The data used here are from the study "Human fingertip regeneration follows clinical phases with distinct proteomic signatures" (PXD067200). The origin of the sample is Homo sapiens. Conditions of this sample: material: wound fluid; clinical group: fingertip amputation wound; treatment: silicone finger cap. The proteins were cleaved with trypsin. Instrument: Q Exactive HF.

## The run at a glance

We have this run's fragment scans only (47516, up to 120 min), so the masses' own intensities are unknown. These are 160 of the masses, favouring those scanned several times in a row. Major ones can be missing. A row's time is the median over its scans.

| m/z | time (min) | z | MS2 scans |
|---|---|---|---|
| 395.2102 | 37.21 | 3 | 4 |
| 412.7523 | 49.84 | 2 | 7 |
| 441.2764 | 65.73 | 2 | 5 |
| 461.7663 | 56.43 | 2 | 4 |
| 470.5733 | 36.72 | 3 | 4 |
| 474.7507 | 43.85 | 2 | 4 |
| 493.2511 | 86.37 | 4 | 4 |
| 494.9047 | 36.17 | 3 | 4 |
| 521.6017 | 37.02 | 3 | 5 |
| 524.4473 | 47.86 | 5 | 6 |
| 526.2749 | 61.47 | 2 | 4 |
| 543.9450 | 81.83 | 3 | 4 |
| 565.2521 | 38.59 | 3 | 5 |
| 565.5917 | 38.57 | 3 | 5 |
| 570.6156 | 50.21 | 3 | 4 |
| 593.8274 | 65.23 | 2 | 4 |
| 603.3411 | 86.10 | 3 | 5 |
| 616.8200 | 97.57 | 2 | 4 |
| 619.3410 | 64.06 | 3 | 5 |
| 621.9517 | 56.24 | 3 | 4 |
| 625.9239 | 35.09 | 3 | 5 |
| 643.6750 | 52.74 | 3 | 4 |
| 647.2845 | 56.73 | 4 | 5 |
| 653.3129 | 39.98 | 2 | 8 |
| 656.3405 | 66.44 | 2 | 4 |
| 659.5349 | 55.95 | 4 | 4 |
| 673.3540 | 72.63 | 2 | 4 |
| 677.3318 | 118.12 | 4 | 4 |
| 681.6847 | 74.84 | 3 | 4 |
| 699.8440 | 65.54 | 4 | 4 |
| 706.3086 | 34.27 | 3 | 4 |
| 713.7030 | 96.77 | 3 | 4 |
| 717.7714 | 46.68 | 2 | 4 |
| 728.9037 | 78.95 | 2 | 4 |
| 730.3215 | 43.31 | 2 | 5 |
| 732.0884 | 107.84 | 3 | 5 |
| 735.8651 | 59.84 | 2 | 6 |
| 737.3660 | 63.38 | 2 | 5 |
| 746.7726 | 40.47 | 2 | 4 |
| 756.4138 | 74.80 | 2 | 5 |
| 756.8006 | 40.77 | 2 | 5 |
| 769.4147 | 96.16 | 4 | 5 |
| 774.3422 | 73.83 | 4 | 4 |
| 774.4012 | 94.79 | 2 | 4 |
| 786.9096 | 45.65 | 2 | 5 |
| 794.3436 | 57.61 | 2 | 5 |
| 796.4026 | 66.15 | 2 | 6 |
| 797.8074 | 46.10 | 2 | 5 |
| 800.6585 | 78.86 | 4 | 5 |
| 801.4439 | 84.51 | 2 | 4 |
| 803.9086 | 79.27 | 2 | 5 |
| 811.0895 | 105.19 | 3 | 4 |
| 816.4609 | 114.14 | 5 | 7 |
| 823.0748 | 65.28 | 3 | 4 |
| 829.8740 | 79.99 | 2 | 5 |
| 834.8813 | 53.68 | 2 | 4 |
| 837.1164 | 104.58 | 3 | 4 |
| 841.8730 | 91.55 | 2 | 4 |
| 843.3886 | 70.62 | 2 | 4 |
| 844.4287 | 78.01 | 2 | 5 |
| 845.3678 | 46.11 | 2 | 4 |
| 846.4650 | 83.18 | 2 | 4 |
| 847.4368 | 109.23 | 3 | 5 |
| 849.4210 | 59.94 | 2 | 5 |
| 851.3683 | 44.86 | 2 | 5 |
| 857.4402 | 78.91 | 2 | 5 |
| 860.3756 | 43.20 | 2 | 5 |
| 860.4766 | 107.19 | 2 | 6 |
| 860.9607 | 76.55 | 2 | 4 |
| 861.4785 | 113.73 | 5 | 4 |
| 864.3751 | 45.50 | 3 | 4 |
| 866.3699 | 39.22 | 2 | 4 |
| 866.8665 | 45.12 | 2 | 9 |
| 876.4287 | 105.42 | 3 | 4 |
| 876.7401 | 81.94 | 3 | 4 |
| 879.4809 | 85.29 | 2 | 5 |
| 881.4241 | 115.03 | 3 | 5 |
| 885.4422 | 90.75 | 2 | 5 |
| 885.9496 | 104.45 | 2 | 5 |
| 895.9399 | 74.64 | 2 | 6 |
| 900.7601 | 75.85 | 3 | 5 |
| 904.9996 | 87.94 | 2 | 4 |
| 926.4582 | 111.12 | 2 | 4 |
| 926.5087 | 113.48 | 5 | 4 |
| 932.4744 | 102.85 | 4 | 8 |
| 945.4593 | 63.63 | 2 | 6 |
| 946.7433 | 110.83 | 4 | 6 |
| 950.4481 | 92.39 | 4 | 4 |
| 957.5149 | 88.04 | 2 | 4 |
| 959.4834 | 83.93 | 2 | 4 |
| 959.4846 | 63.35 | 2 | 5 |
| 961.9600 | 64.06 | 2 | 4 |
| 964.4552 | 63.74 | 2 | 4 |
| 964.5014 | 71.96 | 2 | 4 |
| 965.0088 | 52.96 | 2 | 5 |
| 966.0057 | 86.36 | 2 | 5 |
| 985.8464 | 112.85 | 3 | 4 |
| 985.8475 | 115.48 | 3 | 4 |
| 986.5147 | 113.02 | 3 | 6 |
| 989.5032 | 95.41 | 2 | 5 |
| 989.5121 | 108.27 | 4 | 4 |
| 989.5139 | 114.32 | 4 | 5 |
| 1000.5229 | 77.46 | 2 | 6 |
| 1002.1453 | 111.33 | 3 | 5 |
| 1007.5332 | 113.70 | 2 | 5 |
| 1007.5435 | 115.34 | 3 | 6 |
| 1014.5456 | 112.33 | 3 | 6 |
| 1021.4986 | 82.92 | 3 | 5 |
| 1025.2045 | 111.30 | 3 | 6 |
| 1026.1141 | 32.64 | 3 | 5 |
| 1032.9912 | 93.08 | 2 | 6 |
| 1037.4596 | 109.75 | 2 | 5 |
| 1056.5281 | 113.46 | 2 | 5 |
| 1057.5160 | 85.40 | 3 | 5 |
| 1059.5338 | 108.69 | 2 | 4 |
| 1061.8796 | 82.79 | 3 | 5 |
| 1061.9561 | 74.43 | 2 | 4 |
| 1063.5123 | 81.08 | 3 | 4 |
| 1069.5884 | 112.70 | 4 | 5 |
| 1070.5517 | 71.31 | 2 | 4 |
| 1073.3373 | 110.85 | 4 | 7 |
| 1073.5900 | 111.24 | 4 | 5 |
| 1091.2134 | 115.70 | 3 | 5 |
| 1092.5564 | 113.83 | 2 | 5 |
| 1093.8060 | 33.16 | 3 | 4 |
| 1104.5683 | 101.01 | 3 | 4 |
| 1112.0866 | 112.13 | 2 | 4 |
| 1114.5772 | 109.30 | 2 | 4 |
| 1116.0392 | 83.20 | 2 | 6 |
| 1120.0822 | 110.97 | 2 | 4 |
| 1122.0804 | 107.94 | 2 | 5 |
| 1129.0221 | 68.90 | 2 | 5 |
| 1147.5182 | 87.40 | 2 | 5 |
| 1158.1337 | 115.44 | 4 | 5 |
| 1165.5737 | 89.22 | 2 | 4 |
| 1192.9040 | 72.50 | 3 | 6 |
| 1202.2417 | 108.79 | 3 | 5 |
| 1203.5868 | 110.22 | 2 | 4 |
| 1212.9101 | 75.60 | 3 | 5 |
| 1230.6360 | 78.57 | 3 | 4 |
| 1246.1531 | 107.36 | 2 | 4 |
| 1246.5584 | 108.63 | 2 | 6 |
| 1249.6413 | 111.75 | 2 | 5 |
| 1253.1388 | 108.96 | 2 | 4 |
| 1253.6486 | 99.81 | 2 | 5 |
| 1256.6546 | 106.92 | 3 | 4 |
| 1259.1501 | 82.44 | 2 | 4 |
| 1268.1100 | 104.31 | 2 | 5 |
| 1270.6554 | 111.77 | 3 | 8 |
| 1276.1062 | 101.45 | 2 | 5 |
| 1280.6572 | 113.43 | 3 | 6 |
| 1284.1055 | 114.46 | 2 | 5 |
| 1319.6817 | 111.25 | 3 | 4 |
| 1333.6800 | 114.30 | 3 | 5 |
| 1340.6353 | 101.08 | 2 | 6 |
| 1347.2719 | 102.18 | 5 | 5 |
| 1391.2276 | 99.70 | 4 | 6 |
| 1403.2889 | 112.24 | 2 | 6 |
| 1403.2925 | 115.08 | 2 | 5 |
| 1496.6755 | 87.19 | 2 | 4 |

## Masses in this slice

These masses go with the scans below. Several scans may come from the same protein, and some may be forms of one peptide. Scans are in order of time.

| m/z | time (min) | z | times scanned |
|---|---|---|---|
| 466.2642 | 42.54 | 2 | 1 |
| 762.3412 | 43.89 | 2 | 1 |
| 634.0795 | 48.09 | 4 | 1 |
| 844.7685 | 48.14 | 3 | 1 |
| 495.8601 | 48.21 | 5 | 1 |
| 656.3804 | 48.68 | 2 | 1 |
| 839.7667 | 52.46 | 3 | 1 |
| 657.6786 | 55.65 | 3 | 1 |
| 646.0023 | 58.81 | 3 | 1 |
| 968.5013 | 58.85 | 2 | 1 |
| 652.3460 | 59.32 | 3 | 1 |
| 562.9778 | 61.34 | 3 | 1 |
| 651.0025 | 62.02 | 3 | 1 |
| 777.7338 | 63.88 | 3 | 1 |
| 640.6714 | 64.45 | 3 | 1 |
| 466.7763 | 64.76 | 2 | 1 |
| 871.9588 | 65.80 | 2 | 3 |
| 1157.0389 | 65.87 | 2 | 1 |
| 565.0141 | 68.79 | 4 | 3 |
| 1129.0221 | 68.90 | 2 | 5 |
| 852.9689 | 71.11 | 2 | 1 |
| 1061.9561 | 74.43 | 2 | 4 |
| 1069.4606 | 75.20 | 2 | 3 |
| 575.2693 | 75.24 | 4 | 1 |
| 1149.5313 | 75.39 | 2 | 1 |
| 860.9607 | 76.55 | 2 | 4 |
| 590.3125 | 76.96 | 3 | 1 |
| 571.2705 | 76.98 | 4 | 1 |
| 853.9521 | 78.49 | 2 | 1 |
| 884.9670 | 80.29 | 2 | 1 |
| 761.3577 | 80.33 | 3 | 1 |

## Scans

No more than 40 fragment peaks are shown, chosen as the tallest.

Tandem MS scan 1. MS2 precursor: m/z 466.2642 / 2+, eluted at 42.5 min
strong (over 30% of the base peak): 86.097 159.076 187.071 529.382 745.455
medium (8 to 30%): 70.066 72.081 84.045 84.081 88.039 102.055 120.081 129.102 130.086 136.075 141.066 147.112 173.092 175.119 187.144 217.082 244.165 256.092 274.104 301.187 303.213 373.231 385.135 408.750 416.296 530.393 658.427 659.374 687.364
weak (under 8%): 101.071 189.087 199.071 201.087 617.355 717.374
Match: (ac)-SGSELRIK, tentative; or (ac)-SGESLRIK, doubtful
Fragment matches (top candidate): 147.112 (y1), 416.296 (y3), 529.382 (y4), 658.427 (y5), 745.455 (y6), 373.231 (y6(2+)), 187.071 (b2), 274.104 (b3), 129.102 (y1-H2O), 130.086 (y1-NH3), 256.092 (b3-H2O), 385.135 (b4-H2O), 102.055 (a1), 159.076 (a2), 189.087 (internal SE-CO), 199.071 (internal SE-H2O), 217.082 (internal SE), 84.045 (E-H2O immonium), 84.081 (K-NH3 immonium), 86.097 (L/I immonium)

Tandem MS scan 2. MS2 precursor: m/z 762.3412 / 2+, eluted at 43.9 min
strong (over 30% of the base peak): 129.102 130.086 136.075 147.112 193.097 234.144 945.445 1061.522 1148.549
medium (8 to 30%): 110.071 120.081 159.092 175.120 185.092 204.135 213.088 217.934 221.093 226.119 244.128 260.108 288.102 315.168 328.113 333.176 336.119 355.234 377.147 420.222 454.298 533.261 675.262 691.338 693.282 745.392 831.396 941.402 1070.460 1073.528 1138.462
Match: GYDDKNGPEQWSK, confident
Source protein: Carbonic anhydrase 1 (CA1, P00915)
Fragment matches: 147.112 (y1), 234.144 (y2), 420.222 (y3), 831.396 (y7), 945.445 (y8), 1073.528 (y9), 221.093 (b2), 336.119 (b3), 693.282 (b6), 129.102 (y1-H2O), 130.086 (y1-NH3), 675.262 (b6-H2O), 193.097 (a2), 244.128 (internal DK), 136.075 (Y immonium), 159.092 (W immonium)

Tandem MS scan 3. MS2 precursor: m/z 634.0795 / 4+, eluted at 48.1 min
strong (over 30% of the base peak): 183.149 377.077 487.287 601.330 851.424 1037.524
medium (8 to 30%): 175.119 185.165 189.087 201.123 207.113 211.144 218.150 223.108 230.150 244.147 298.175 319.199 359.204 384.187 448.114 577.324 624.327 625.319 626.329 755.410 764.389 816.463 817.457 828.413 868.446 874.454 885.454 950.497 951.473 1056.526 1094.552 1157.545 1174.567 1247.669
Match: TSETKHDTSLK(cm)PISVSYNPATAK, doubtful; or TSETK(cm)HDTSLKPISVSYNPATAK, doubtful
Source protein: Carbonic anhydrase 1 (CA1, P00915), if the peptide is right
Fragment matches (top candidate): 218.150 (y2), 319.199 (y3), 487.287 (y5), 244.147 (y5(2+)), 601.330 (y6), 764.389 (y7), 851.424 (y8), 950.497 (y9), 1037.524 (y10), 1247.669 (y12), 624.327 (y12(2+)), 817.457 (y15(2+)), 189.087 (b2), 885.454 (b16(2+)), 201.123 (y2-NH3), 183.149 (internal PI-CO), 211.144 (internal PI), 230.150 (internal TK), 298.175 (internal PIS), 384.187 (internal NPAT)

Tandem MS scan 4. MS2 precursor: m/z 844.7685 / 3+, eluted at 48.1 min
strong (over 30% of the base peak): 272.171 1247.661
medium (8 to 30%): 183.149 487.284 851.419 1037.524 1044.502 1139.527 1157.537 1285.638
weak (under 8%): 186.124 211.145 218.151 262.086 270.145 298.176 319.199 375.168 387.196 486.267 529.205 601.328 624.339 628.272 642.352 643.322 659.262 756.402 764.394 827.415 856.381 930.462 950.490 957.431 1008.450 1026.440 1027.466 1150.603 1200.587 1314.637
Match: (cam)-TSETKHDTSLKPISVSYNPATAK, doubtful; or TSETKH(cam)DTSLKPISVSYNPATAK, doubtful; or TSETK(cam)HDTSLKPISVSYNPATAK, doubtful
Source protein: Carbonic anhydrase 1 (CA1, P00915), if the peptide is right
Fragment matches (top candidate): 218.151 (y2), 319.199 (y3), 487.284 (y5), 601.328 (y6), 764.394 (y7), 851.419 (y8), 950.490 (y9), 1037.524 (y10), 1150.603 (y11), 1247.661 (y12), 624.339 (y12(2+)), 856.381 (b7), 957.431 (b8), 1157.537 (b10), 1285.638 (b11), 643.322 (b11(2+)), 1026.440 (b9-H2O), 1139.527 (b10-H2O), 183.149 (internal PI-CO), 211.145 (internal PI), 270.145 (internal PAT), 298.176 (internal PIS), 375.168 (internal YNP)

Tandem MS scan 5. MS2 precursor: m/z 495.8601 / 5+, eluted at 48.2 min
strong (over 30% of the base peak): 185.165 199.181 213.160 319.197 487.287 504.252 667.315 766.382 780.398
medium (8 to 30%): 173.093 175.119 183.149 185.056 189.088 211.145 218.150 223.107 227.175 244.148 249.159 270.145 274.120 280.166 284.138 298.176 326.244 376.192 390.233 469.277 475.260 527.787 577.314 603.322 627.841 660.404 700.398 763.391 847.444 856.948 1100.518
Match: TSETKHDTSLKPISVSYNPATAK, fairly confident
Source protein: Carbonic anhydrase 1 (CA1, P00915)
Fragment matches: 218.150 (y2), 319.197 (y3), 390.233 (y4), 487.287 (y5), 244.148 (y5(2+)), 189.088 (b2), 1100.518 (b10), 763.391 (b14(2+)), 469.277 (y5-H2O), 667.315 (b6-NH3), 847.444 (b16-H2O(2+)), 270.145 (internal PAT), 280.166 (internal PIS-H2O), 298.176 (internal PIS)

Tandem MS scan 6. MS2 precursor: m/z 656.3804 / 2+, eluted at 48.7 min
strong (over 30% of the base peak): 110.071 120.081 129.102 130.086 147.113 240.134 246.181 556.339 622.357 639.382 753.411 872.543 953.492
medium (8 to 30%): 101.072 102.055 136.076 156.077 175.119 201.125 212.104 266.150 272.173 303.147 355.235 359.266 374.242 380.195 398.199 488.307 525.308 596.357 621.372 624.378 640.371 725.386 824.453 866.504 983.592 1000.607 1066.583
Match: MPPRRSIVEVK, doubtful; or KP(ox)EPKEEVVLK, doubtful; or KPEP(ox)KEEVVLK, doubtful
Fragment matches (top candidate): 147.113 (y1), 246.181 (y2), 725.386 (b6), 1066.583 (b9), 129.102 (y1-H2O), 130.086 (y1-NH3), 102.055 (E immonium)

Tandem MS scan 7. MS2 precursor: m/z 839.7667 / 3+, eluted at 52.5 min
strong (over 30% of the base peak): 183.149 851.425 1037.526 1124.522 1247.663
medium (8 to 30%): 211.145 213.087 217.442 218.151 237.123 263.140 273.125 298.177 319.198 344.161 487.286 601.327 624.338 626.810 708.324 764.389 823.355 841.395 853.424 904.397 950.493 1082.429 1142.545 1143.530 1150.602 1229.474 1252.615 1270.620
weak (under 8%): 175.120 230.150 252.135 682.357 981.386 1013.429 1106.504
Relative to scan 5, this peptide measures about 42.01 Da heavier. Shared peaks include that scan's y2, y3 and y5. Moved by the same mass: scan 5's b10 to 1142.545.
Match: (ac)-TSETKHDTSLKPISVSYNPATAK, fairly confident
Source protein: Carbonic anhydrase 1 (CA1, P00915)
Fragment matches: 218.151 (y2), 319.198 (y3), 487.286 (y5), 601.327 (y6), 764.389 (y7), 851.425 (y8), 950.493 (y9), 1037.526 (y10), 1150.602 (y11), 1247.663 (y12), 624.338 (y12(2+)), 1142.545 (b10), 1270.620 (b11), 213.087 (b2-H2O), 708.324 (b6-H2O), 823.355 (b7-H2O), 1124.522 (b10-H2O), 1252.615 (b11-H2O), 626.810 (b11-H2O(2+)), 183.149 (internal PI-CO), 211.145 (internal PI), 230.150 (internal TK), 298.177 (internal PIS)

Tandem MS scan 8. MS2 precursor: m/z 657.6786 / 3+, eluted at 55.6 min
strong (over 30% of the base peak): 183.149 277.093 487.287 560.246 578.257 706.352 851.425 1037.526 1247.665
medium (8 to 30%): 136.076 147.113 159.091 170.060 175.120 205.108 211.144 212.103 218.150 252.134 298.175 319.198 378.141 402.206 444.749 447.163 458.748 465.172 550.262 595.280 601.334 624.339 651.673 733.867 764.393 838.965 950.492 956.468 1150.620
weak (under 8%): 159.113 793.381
Compared with scan 7, this peptide measures about 546.26 Da lighter. Recurring here: scan 7's y6, y7, y8, y9, y10, y11, y12 and y12(2+).
Match: (ac)-HDTSLKPISVSYNPATAK, fairly confident
Source protein: Carbonic anhydrase 1 (CA1, P00915)
Fragment matches: 147.113 (y1), 218.150 (y2), 319.198 (y3), 487.287 (y5), 601.334 (y6), 764.393 (y7), 851.425 (y8), 950.492 (y9), 1037.526 (y10), 1150.620 (y11), 1247.665 (y12), 624.339 (y12(2+)), 838.965 (y16(2+)), 277.093 (b2-H2O), 378.141 (b3-H2O), 465.172 (b4-H2O), 578.257 (b5-H2O), 706.352 (b6-H2O), 402.206 (b7-H2O(2+)), 458.748 (b8-H2O(2+)), 733.867 (b13-H2O(2+)), 651.673 (precursor-H2O(3+)), 183.149 (internal PI-CO), 211.144 (internal PI), 212.103 (internal NP), 298.175 (internal PIS), 136.076 (Y immonium)

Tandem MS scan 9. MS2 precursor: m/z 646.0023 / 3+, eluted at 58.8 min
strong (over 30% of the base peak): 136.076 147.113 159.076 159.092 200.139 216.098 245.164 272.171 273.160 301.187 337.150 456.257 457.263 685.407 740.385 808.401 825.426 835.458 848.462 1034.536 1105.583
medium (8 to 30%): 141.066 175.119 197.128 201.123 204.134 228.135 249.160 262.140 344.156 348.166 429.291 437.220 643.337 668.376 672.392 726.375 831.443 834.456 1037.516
Match: no peptide assigned

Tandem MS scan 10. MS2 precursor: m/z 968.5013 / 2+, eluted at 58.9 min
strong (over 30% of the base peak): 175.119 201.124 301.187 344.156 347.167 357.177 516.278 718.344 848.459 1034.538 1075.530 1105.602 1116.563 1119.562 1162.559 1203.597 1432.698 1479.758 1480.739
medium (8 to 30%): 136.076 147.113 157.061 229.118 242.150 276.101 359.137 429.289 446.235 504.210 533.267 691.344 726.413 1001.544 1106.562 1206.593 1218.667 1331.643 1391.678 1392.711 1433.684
Match: unassigned

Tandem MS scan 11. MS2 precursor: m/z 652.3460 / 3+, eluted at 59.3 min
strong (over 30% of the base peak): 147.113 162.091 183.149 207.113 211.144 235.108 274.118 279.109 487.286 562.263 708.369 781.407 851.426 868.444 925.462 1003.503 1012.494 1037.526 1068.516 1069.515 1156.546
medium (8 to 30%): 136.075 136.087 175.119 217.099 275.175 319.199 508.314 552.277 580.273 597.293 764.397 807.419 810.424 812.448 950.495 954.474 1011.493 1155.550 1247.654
Against scan 8, this peptide measures about 16.00 Da lighter. Shared peaks include that scan's y1, y3, y5, y7, y8, y9, y10 and y12.
Match: (+26)-HDTSLKPISVSYNPATAK, leaning
Source protein: Carbonic anhydrase 1 (CA1, P00915), if the peptide is right
Fragment matches: 147.113 (y1), 319.199 (y3), 487.286 (y5), 764.397 (y7), 851.426 (y8), 950.495 (y9), 1037.526 (y10), 1247.654 (y12), 279.109 (b2), 580.273 (b5), 708.369 (b6), 562.263 (b5-H2O), 136.087 (a1), 552.277 (a5), 136.075 (Y immonium)

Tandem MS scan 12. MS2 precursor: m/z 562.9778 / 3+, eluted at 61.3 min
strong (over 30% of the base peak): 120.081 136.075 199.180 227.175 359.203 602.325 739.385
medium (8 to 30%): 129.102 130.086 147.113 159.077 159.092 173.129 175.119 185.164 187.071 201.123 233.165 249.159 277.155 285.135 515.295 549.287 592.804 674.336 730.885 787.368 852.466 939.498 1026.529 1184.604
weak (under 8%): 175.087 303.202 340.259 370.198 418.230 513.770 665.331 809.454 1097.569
Match: LLIYSAS(-h2o)NLQSGVPSR, tentative
Source protein: Probable non-functional immunoglobulinn kappa variable 1-37 (IGKV1-37, A0A075B6S9), if the peptide is right
Fragment matches: 175.119 (y1), 359.203 (y3), 515.295 (y5), 602.325 (y6), 1026.529 (y10), 513.770 (y10(2+)), 1097.569 (y11), 549.287 (y11(2+)), 1184.604 (y12), 592.804 (y12(2+)), 674.336 (y13(2+)), 730.885 (y14(2+)), 227.175 (b2), 340.259 (b3), 939.498 (y9-H2O), 665.331 (y13-H2O(2+)), 199.180 (a2), 159.077 (internal SA), 249.159 (internal IY-CO), 277.155 (internal IY), 136.075 (Y immonium)

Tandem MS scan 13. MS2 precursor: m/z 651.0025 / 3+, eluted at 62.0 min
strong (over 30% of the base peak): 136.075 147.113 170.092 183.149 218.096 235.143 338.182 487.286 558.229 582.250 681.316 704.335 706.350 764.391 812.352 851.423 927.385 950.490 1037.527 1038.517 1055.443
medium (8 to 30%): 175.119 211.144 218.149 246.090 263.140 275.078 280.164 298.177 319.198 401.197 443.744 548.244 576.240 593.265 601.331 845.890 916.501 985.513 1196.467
Relative to scan 8, this peptide measures about 20.03 Da lighter. The peaks in common include that scan's y2, y3, y5, y6, y7, y8, y9 and y10.
Match: HDTSLKPISVSYNPATAK plus a sodium ion in place of a proton (+21.982 Da), site not determined, fairly confident
Source protein: Carbonic anhydrase 1 (CA1, P00915)
Fragment matches: 147.113 (y1), 218.149 (y2), 319.198 (y3), 487.286 (y5), 601.331 (y6), 764.391 (y7), 851.423 (y8), 950.490 (y9), 1037.527 (y10), 275.078 (b2), 576.240 (b5), 704.335 (b6), 401.197 (b7(2+)), 235.143 (y5-H2O(2+)), 558.229 (b5-H2O), 548.244 (a5), 183.149 (internal PI-CO), 211.144 (internal PI), 280.164 (internal PIS-H2O), 298.177 (internal PIS), 136.075 (Y immonium)

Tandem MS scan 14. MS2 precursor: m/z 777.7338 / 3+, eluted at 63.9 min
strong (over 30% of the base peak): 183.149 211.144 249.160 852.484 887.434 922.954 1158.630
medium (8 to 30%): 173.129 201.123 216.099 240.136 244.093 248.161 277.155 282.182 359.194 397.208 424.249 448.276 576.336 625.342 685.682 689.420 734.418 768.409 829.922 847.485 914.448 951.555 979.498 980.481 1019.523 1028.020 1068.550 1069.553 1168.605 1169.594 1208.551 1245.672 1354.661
Match: no peptide assigned

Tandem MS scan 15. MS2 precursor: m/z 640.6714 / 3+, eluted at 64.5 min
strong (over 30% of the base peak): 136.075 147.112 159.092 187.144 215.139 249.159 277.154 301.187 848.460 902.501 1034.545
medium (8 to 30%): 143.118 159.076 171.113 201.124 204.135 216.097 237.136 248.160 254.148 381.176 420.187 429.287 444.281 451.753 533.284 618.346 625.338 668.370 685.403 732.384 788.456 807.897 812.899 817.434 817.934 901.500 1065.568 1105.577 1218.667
Match: ASQGISSALAWYQQKPGK, confident
Source protein: Immunoglobulin kappa variable 1D-13 (IGKV1D-13, A0A0B4J2D9)
Fragment matches: 147.112 (y1), 204.135 (y2), 301.187 (y3), 429.287 (y4), 685.403 (y6), 848.460 (y7), 1034.545 (y8), 1105.577 (y9), 1218.667 (y10), 732.384 (y13(2+)), 817.434 (y15(2+)), 159.076 (b2), 668.370 (y6-NH3), 143.118 (internal GI-CO), 171.113 (internal GI), 201.124 (internal IS), 216.097 (internal SQ), 420.187 (internal YQQ), 136.075 (Y immonium), 159.092 (W immonium), 817.934 (y15(2+) iso1)

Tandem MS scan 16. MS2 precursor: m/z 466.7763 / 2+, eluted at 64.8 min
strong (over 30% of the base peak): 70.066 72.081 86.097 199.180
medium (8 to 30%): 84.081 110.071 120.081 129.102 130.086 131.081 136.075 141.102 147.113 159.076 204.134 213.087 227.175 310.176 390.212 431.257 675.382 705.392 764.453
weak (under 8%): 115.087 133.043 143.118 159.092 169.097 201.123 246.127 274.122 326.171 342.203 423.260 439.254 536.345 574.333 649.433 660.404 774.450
Match: (+26)-ADLIAYLK, leaning
Source protein: Cytochrome c (CYCS, P99999), if the peptide is right
Fragment matches: 147.113 (y1), 423.260 (y3), 213.087 (b2), 326.171 (b3), 439.254 (b4), 129.102 (y1-H2O), 130.086 (y1-NH3), 70.066 (a1), 342.203 (internal DLI), 84.081 (K-NH3 immonium), 86.097 (L/I immonium), 136.075 (Y immonium)

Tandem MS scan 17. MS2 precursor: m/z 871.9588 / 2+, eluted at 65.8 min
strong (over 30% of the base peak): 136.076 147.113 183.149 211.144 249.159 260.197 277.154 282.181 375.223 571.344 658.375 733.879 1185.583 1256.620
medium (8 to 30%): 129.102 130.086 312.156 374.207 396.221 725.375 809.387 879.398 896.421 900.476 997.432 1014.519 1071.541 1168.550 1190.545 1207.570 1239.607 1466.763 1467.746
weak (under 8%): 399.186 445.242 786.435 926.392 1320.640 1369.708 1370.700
Match: LYPIANGNNQSPVDIK, confident
Source protein: Carbonic anhydrase 1 (CA1, P00915)
Fragment matches: 147.113 (y1), 260.197 (y2), 375.223 (y3), 571.344 (y5), 658.375 (y6), 786.435 (y7), 900.476 (y8), 1014.519 (y9), 1071.541 (y10), 1185.583 (y11), 1256.620 (y12), 1369.708 (y13), 1466.763 (y14), 733.879 (y14(2+)), 277.154 (b2), 374.207 (b3), 129.102 (y1-H2O), 130.086 (y1-NH3), 1168.550 (y11-NH3), 725.375 (y14-NH3(2+)), 249.159 (a2), 183.149 (internal PI-CO), 211.144 (internal PI), 282.181 (internal PIA), 312.156 (internal PVD), 396.221 (internal PIAN), 399.186 (internal SPVD), 445.242 (internal YPIA), 136.076 (Y immonium), 1370.700 (y13 iso1)

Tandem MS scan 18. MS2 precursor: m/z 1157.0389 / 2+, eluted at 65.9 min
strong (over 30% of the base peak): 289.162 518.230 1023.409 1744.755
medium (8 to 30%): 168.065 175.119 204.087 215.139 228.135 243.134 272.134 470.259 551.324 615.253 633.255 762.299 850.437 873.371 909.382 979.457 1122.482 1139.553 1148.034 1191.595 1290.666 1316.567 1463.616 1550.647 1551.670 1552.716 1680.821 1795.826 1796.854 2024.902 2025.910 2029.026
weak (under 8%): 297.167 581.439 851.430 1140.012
Match: EIINVGHSFH(cam)VNFEDNDNR, fairly confident
Source protein: Carbonic anhydrase 1 (CA1, P00915)
Fragment matches: 175.119 (y1), 289.162 (y2), 518.230 (y4), 633.255 (y5), 762.299 (y6), 909.382 (y7), 1023.409 (y8), 1122.482 (y9), 1316.567 (y10), 1463.616 (y11), 1550.647 (y12), 1744.755 (y14), 243.134 (b2), 470.259 (b4), 850.437 (b8), 1191.595 (b10), 1290.666 (b11), 1680.821 (b14), 1795.826 (b15), 2024.902 (b17), 272.134 (y2-NH3), 615.253 (y5-H2O), 551.324 (b5-H2O), 215.139 (a2), 1148.034 (precursor-H2O(2+)), 228.135 (internal IN), 2025.910 (b17 iso1)

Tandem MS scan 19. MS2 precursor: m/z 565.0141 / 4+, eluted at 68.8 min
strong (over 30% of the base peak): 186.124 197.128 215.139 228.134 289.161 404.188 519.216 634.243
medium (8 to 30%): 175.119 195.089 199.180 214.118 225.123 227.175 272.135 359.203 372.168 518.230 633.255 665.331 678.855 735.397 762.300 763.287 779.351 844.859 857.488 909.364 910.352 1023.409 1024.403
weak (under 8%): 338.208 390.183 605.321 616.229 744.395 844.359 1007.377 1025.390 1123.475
Match: EIINVGHSFHVNFEDN(deam)DNR, fairly confident
Source protein: Carbonic anhydrase 1 (CA1, P00915)
Fragment matches: 175.119 (y1), 289.161 (y2), 404.188 (y3), 519.216 (y4), 634.243 (y5), 763.287 (y6), 910.352 (y7), 1024.403 (y8), 1123.475 (y9), 844.859 (y14(2+)), 272.135 (y2-NH3), 616.229 (y5-H2O), 1007.377 (y8-NH3), 225.123 (b2-H2O), 338.208 (b3-H2O), 665.331 (b12-H2O(2+)), 215.139 (a2), 186.124 (internal NV-CO), 195.089 (internal GH), 199.180 (internal II-CO), 214.118 (internal NV), 227.175 (internal II), 228.134 (internal IN), 372.168 (internal HSF)

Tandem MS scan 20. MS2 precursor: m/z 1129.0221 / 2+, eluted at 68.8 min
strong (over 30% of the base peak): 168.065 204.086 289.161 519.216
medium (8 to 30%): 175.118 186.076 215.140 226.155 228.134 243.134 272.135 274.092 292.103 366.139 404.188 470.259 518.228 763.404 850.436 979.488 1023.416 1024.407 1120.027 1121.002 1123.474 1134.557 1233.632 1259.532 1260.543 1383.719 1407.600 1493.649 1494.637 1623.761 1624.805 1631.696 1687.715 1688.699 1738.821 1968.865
Same neutral mass as scan 19, in a different charge state and at about the same time. Shared peaks include scan 19's y1, y2, y3, y4, y8 and y9.
Match: EIINVGHSFHVNFEDN(deam)DNR, fairly confident; or EIINVGHSFHVN(deam)FEDNDNR, doubtful
Source protein: Carbonic anhydrase 1 (CA1, P00915)
Fragment matches (top candidate): 175.118 (y1), 289.161 (y2), 404.188 (y3), 519.216 (y4), 1024.407 (y8), 1123.474 (y9), 1260.543 (y10), 1407.600 (y11), 1494.637 (y12), 1631.696 (y13), 1688.699 (y14), 243.134 (b2), 470.259 (b4), 763.404 (b7), 850.436 (b8), 1134.557 (b10), 1233.632 (b11), 1623.761 (b14), 1738.821 (b15), 1968.865 (b17), 272.135 (y2-NH3), 979.488 (b9-H2O), 215.140 (a2), 1120.027 (precursor-H2O(2+)), 228.134 (internal IN)

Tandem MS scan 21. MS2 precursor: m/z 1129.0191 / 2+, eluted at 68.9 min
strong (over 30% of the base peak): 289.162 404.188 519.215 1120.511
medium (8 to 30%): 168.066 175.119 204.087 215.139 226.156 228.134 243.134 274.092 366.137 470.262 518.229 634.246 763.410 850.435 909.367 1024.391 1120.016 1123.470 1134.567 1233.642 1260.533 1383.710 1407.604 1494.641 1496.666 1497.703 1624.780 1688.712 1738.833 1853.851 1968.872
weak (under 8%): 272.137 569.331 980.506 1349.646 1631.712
Same neutral mass as scan 19, at another charge and at about the same time. Recurring here: that scan's y1, y2, y3, y4, y5, y8 and y9.
Match: EIINVGHSFHVNFEDN(deam)DNR, fairly confident
Source protein: Carbonic anhydrase 1 (CA1, P00915)
Fragment matches: 175.119 (y1), 289.162 (y2), 404.188 (y3), 519.215 (y4), 634.246 (y5), 1024.391 (y8), 1123.470 (y9), 1260.533 (y10), 1407.604 (y11), 1494.641 (y12), 1631.712 (y13), 1688.712 (y14), 243.134 (b2), 470.262 (b4), 569.331 (b5), 763.410 (b7), 850.435 (b8), 1134.567 (b10), 1233.642 (b11), 1738.833 (b15), 1853.851 (b16), 1968.872 (b17), 272.137 (y2-NH3), 215.139 (a2), 1120.016 (precursor-H2O(2+)), 1120.511 (precursor-NH3(2+)), 228.134 (internal IN)

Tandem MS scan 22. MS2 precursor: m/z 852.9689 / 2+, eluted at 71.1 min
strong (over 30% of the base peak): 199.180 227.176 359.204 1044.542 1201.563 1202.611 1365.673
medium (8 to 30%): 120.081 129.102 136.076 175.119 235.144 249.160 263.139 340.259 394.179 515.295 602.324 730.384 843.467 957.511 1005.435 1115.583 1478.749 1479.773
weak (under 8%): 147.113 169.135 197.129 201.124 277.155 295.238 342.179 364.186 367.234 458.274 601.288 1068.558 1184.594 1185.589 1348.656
Match: LLIYSASNLQSGVPSR, confident
Source protein: Probable non-functional immunoglobulinn kappa variable 1-37 (IGKV1-37, A0A075B6S9)
Fragment matches: 175.119 (y1), 359.204 (y3), 458.274 (y4), 515.295 (y5), 602.324 (y6), 730.384 (y7), 843.467 (y8), 957.511 (y9), 1044.542 (y10), 1115.583 (y11), 1202.611 (y12), 1365.673 (y13), 1478.749 (y14), 227.176 (b2), 340.259 (b3), 342.179 (y3-NH3), 1184.594 (y12-H2O), 1185.589 (y12-NH3), 1348.656 (y13-NH3), 199.180 (a2), 169.135 (internal VP-CO), 197.129 (internal VP), 249.160 (internal IY-CO), 277.155 (internal IY), 364.186 (internal IYS), 136.076 (Y immonium)

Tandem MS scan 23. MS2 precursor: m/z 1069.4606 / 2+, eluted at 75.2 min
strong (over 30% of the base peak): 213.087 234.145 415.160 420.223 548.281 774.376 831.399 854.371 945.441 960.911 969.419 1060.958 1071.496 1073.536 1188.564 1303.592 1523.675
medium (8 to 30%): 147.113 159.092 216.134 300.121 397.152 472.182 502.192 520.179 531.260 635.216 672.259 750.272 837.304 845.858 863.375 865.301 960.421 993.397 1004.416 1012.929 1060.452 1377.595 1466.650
Match: not identified

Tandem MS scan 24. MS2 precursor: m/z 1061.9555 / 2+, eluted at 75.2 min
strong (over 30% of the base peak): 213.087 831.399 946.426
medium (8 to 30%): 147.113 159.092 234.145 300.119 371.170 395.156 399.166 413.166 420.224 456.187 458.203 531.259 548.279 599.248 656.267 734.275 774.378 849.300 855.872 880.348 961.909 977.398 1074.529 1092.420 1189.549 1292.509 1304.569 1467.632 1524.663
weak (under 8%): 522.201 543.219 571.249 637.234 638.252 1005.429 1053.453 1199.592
Match: (carb)-ASPDWGYDDKNGPEQWSK, doubtful; or ASPDWGYDDK(carb)NGPEQWSK, doubtful
Source protein: Carbonic anhydrase 1 (CA1, P00915), if the peptide is right
Fragment matches (top candidate): 147.113 (y1), 234.145 (y2), 420.224 (y3), 548.279 (y4), 774.378 (y6), 831.399 (y7), 1292.509 (b11), 531.259 (y4-NH3), 638.252 (b11-NH3(2+)), 1053.453 (precursor-NH3(2+)), 213.087 (internal PD), 300.119 (internal SPD), 399.166 (internal PDW), 456.187 (internal PDWG), 522.201 (internal DWGY), 734.275 (internal PDWGYD), 159.092 (W immonium)

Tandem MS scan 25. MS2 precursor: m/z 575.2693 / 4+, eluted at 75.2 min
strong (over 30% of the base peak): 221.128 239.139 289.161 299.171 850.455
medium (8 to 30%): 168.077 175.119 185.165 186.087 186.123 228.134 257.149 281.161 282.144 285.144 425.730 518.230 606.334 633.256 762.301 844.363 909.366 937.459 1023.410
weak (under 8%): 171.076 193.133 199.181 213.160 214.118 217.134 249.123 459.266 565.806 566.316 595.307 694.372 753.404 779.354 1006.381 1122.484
Relative to scan 18, the neutral mass is about 15.02 Da lighter. Recurring here: scan 18's y1, y2, y4, y5, y6, y7, y8 and y9.
Match: (ac)-EIINVGHSFHVNFEDNDNR, fairly confident
Source protein: Carbonic anhydrase 1 (CA1, P00915)
Fragment matches: 175.119 (y1), 289.161 (y2), 518.230 (y4), 633.256 (y5), 762.301 (y6), 909.366 (y7), 1023.410 (y8), 1122.484 (y9), 844.363 (y14(2+)), 285.144 (b2), 1006.381 (y8-NH3), 257.149 (a2)

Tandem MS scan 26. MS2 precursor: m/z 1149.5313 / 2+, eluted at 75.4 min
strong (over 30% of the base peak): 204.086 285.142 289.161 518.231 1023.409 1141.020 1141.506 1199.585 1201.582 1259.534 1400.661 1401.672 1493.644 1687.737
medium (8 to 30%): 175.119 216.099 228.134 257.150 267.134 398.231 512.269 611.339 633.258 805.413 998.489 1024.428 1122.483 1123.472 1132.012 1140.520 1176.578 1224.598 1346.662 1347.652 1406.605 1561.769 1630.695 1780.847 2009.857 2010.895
Same neutral mass as scan 25, in a different charge state and at about the same time. Recurring here: scan 25's b2, y1, y2, y4, y5, y8 and y9.
Match: (ac)-EIINVGHSFHVNFEDNDNR, leaning
Source protein: Carbonic anhydrase 1 (CA1, P00915), if the peptide is right
Fragment matches: 175.119 (y1), 289.161 (y2), 518.231 (y4), 633.258 (y5), 1023.409 (y8), 1122.483 (y9), 1259.534 (y10), 1406.605 (y11), 1493.644 (y12), 1630.695 (y13), 1687.737 (y14), 285.142 (b2), 398.231 (b3), 512.269 (b4), 611.339 (b5), 805.413 (b7), 1176.578 (b10), 1780.847 (b15), 267.134 (b2-H2O), 257.150 (a2), 1140.520 (precursor-H2O(2+)), 1141.020 (precursor-NH3(2+)), 228.134 (internal IN)

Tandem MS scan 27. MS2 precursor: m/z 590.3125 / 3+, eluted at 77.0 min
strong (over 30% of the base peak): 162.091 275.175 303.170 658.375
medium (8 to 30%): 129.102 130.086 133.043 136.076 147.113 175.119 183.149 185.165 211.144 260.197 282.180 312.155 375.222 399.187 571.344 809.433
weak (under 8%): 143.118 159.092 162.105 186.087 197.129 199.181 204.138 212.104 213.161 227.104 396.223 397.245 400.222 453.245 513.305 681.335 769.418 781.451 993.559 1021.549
Compared with scan 17, the neutral mass is about 26.01 Da heavier. Shared peaks include that scan's y1, y2, y3, y5 and y6. Shifted by that mass: scan 17's b2 to 303.170, b3 to 400.222.
Match: (+26)-LYPIANGNNQSPVDIK, fairly confident
Source protein: Carbonic anhydrase 1 (CA1, P00915)
Fragment matches: 147.113 (y1), 260.197 (y2), 375.222 (y3), 571.344 (y5), 658.375 (y6), 303.170 (b2), 400.222 (b3), 513.305 (b4), 129.102 (y1-H2O), 130.086 (y1-NH3), 275.175 (a2), 183.149 (internal PI-CO), 186.087 (internal AN), 197.129 (internal PV), 211.144 (internal PI), 282.180 (internal PIA), 312.155 (internal PVD), 396.223 (internal PIAN), 399.187 (internal SPVD), 453.245 (internal PIANG), 136.076 (Y immonium)

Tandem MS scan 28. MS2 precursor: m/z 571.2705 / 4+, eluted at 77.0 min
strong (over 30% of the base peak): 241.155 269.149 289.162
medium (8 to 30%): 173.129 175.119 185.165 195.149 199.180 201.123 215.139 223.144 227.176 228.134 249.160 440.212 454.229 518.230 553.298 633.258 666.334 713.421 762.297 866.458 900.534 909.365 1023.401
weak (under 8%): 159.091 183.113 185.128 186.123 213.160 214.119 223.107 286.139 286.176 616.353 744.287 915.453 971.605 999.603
Match: (+26)-EIINVGHSFHVNFEDNDNR, tentative
Source protein: Carbonic anhydrase 1 (CA1, P00915), if the peptide is right
Fragment matches: 175.119 (y1), 289.162 (y2), 518.230 (y4), 633.258 (y5), 762.297 (y6), 909.365 (y7), 1023.401 (y8), 269.149 (b2), 744.287 (y6-H2O), 241.155 (a2), 186.123 (internal NV-CO), 199.180 (internal II-CO), 214.119 (internal NV), 227.176 (internal II), 228.134 (internal IN)

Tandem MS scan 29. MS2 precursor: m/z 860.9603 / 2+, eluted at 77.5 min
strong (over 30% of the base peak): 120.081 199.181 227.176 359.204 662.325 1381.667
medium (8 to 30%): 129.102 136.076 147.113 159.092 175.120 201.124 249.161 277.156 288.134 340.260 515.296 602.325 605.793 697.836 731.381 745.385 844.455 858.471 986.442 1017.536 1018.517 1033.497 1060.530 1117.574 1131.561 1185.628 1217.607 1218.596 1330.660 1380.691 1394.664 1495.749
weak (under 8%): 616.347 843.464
Match: unknown

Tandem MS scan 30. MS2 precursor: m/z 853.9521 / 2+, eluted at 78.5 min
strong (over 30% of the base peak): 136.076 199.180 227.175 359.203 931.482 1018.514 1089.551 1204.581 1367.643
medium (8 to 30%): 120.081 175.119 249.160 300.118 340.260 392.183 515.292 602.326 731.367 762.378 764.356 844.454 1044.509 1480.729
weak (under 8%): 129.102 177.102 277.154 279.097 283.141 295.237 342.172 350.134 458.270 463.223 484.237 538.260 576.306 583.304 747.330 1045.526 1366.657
Match: LLIYDASSLESGVPSR, confident
Source protein: Immunoglobulin kappa variable 1D-13 (IGKV1D-13, A0A0B4J2D9)
Fragment matches: 175.119 (y1), 359.203 (y3), 458.270 (y4), 515.292 (y5), 602.326 (y6), 731.367 (y7), 844.454 (y8), 931.482 (y9), 1018.514 (y10), 1089.551 (y11), 1204.581 (y12), 1367.643 (y13), 1480.729 (y14), 227.175 (b2), 340.260 (b3), 199.180 (a2), 249.160 (internal IY-CO), 277.154 (internal IY), 279.097 (internal YD), 350.134 (internal YDA), 392.183 (internal IYD), 136.076 (Y immonium)

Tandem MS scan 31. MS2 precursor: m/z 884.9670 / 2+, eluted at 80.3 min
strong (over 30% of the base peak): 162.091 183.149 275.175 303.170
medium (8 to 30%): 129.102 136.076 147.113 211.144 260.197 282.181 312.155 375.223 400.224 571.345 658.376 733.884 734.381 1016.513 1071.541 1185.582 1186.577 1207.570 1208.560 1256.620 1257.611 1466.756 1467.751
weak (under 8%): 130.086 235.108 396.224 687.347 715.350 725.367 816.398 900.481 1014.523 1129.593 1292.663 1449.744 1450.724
The same neutral mass as scan 27, at another charge, but 3 min later. Shared peaks include that scan's b2, b3, y1, y2, y3, y5 and y6.
Match: (+26)-LYPIANGNNQSPVDIK, leaning
Source protein: Carbonic anhydrase 1 (CA1, P00915), if the peptide is right
Fragment matches: 147.113 (y1), 260.197 (y2), 375.223 (y3), 571.345 (y5), 658.376 (y6), 900.481 (y8), 1014.523 (y9), 1071.541 (y10), 1185.582 (y11), 1256.620 (y12), 1466.756 (y14), 733.884 (y14(2+)), 303.170 (b2), 400.224 (b3), 129.102 (y1-H2O), 130.086 (y1-NH3), 1449.744 (y14-NH3), 725.367 (y14-NH3(2+)), 275.175 (a2), 183.149 (internal PI-CO), 211.144 (internal PI), 282.181 (internal PIA), 312.155 (internal PVD), 396.224 (internal PIAN), 136.076 (Y immonium), 734.381 (y14(2+) iso1), 1186.577 (y11 iso1), 1467.751 (y14 iso1)

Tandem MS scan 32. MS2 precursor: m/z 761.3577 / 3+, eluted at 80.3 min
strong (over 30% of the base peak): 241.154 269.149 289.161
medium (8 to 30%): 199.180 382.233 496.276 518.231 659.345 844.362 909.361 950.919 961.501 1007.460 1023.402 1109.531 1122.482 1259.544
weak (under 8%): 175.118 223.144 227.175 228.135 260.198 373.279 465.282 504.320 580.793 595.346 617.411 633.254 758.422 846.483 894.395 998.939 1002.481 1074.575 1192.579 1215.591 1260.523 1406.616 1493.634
Relative to scan 18, the neutral mass is about 31.01 Da lighter. Shared peaks include scan 18's y1, y2, y4, y5, y8 and y9.
Match: (+26)-EIINVGHSFHVNFEDNDNR, fairly confident
Source protein: Carbonic anhydrase 1 (CA1, P00915)
Fragment matches: 175.118 (y1), 289.161 (y2), 518.231 (y4), 633.254 (y5), 909.361 (y7), 1023.402 (y8), 1122.482 (y9), 1259.544 (y10), 1406.616 (y11), 1493.634 (y12), 844.362 (y14(2+)), 950.919 (y16(2+)), 1007.460 (y17(2+)), 269.149 (b2), 382.233 (b3), 496.276 (b4), 595.346 (b5), 580.793 (b10(2+)), 998.939 (y17-NH3(2+)), 241.154 (a2), 199.180 (internal II-CO), 227.175 (internal II), 228.135 (internal IN)

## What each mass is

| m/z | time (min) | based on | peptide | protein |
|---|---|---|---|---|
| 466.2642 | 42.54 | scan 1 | (ac)-SGSELRIK (uncertain) | - |
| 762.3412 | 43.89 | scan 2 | GYDDKNGPEQWSK | CA1 |
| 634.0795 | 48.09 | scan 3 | TSETKHDTSLK(cm)PISVSYNPATAK (only a guess) | CA1, if the peptide is right |
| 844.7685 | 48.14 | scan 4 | (cam)-TSETKHDTSLKPISVSYNPATAK (only a guess) | CA1, if the peptide is right |
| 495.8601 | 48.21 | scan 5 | TSETKHDTSLKPISVSYNPATAK | CA1 |
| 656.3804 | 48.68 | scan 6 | MPPRRSIVEVK (only a guess) | - |
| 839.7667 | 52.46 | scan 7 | (ac)-TSETKHDTSLKPISVSYNPATAK | CA1 |
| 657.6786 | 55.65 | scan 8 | (ac)-HDTSLKPISVSYNPATAK | CA1 |
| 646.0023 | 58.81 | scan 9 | not assigned | - |
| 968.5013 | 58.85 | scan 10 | not assigned | - |
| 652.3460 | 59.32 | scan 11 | (+26)-HDTSLKPISVSYNPATAK (uncertain) | CA1, if the peptide is right |
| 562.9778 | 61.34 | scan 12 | LLIYSAS(-h2o)NLQSGVPSR (uncertain) | IGKV1-37, if the peptide is right |
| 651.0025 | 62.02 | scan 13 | HDTSLKPISVSYNPATAK with a sodium ion in place of a proton (+21.982 Da) (unlocalised) | CA1 |
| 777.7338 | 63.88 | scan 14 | not assigned | - |
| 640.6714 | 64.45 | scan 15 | ASQGISSALAWYQQKPGK | IGKV1D-13 |
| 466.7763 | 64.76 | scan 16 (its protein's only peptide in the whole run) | (+26)-ADLIAYLK (uncertain) | CYCS, if the peptide is right (rests on one peptide) |
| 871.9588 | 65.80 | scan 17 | LYPIANGNNQSPVDIK | CA1 |
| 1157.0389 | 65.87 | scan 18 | EIINVGHSFH(cam)VNFEDNDNR | CA1 |
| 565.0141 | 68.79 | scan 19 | EIINVGHSFHVNFEDN(deam)DNR | CA1 |
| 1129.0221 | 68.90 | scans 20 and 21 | EIINVGHSFHVNFEDN(deam)DNR | CA1 |
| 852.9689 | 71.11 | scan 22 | LLIYSASNLQSGVPSR | IGKV1-37 |
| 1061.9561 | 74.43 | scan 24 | (carb)-ASPDWGYDDKNGPEQWSK (only a guess) | CA1, if the peptide is right |
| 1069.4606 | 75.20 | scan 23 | not assigned | - |
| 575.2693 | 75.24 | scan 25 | (ac)-EIINVGHSFHVNFEDNDNR | CA1 |
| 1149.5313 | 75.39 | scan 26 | (ac)-EIINVGHSFHVNFEDNDNR (uncertain) | CA1, if the peptide is right |
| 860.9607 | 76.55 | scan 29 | not assigned | - |
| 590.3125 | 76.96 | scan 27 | (+26)-LYPIANGNNQSPVDIK | CA1 |
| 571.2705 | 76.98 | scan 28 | (+26)-EIINVGHSFHVNFEDNDNR (only a guess) | CA1, if the peptide is right |
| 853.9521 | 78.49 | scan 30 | LLIYDASSLESGVPSR | IGKV1D-13 |
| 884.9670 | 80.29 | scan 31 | (+26)-LYPIANGNNQSPVDIK (uncertain) | CA1, if the peptide is right |
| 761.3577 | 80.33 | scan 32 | (+26)-EIINVGHSFHVNFEDNDNR | CA1 |

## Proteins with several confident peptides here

- Scans 2, 5, 7, 8, 13, 17, 18, 19, 20, 21, 25, 27 and 32: 5 peptides of Carbonic anhydrase 1 (CA1, P00915). These scans cover residues 7-77 of its 261 residues. Scans 3, 4, 11, 24, 26, 28 and 31 may belong here too.
- Scans 15 and 30: 2 peptides of Immunoglobulin kappa variable 1D-13 (IGKV1D-13, A0A0B4J2D9). These scans cover residues 47-64 and 68-83 of its 117 residues.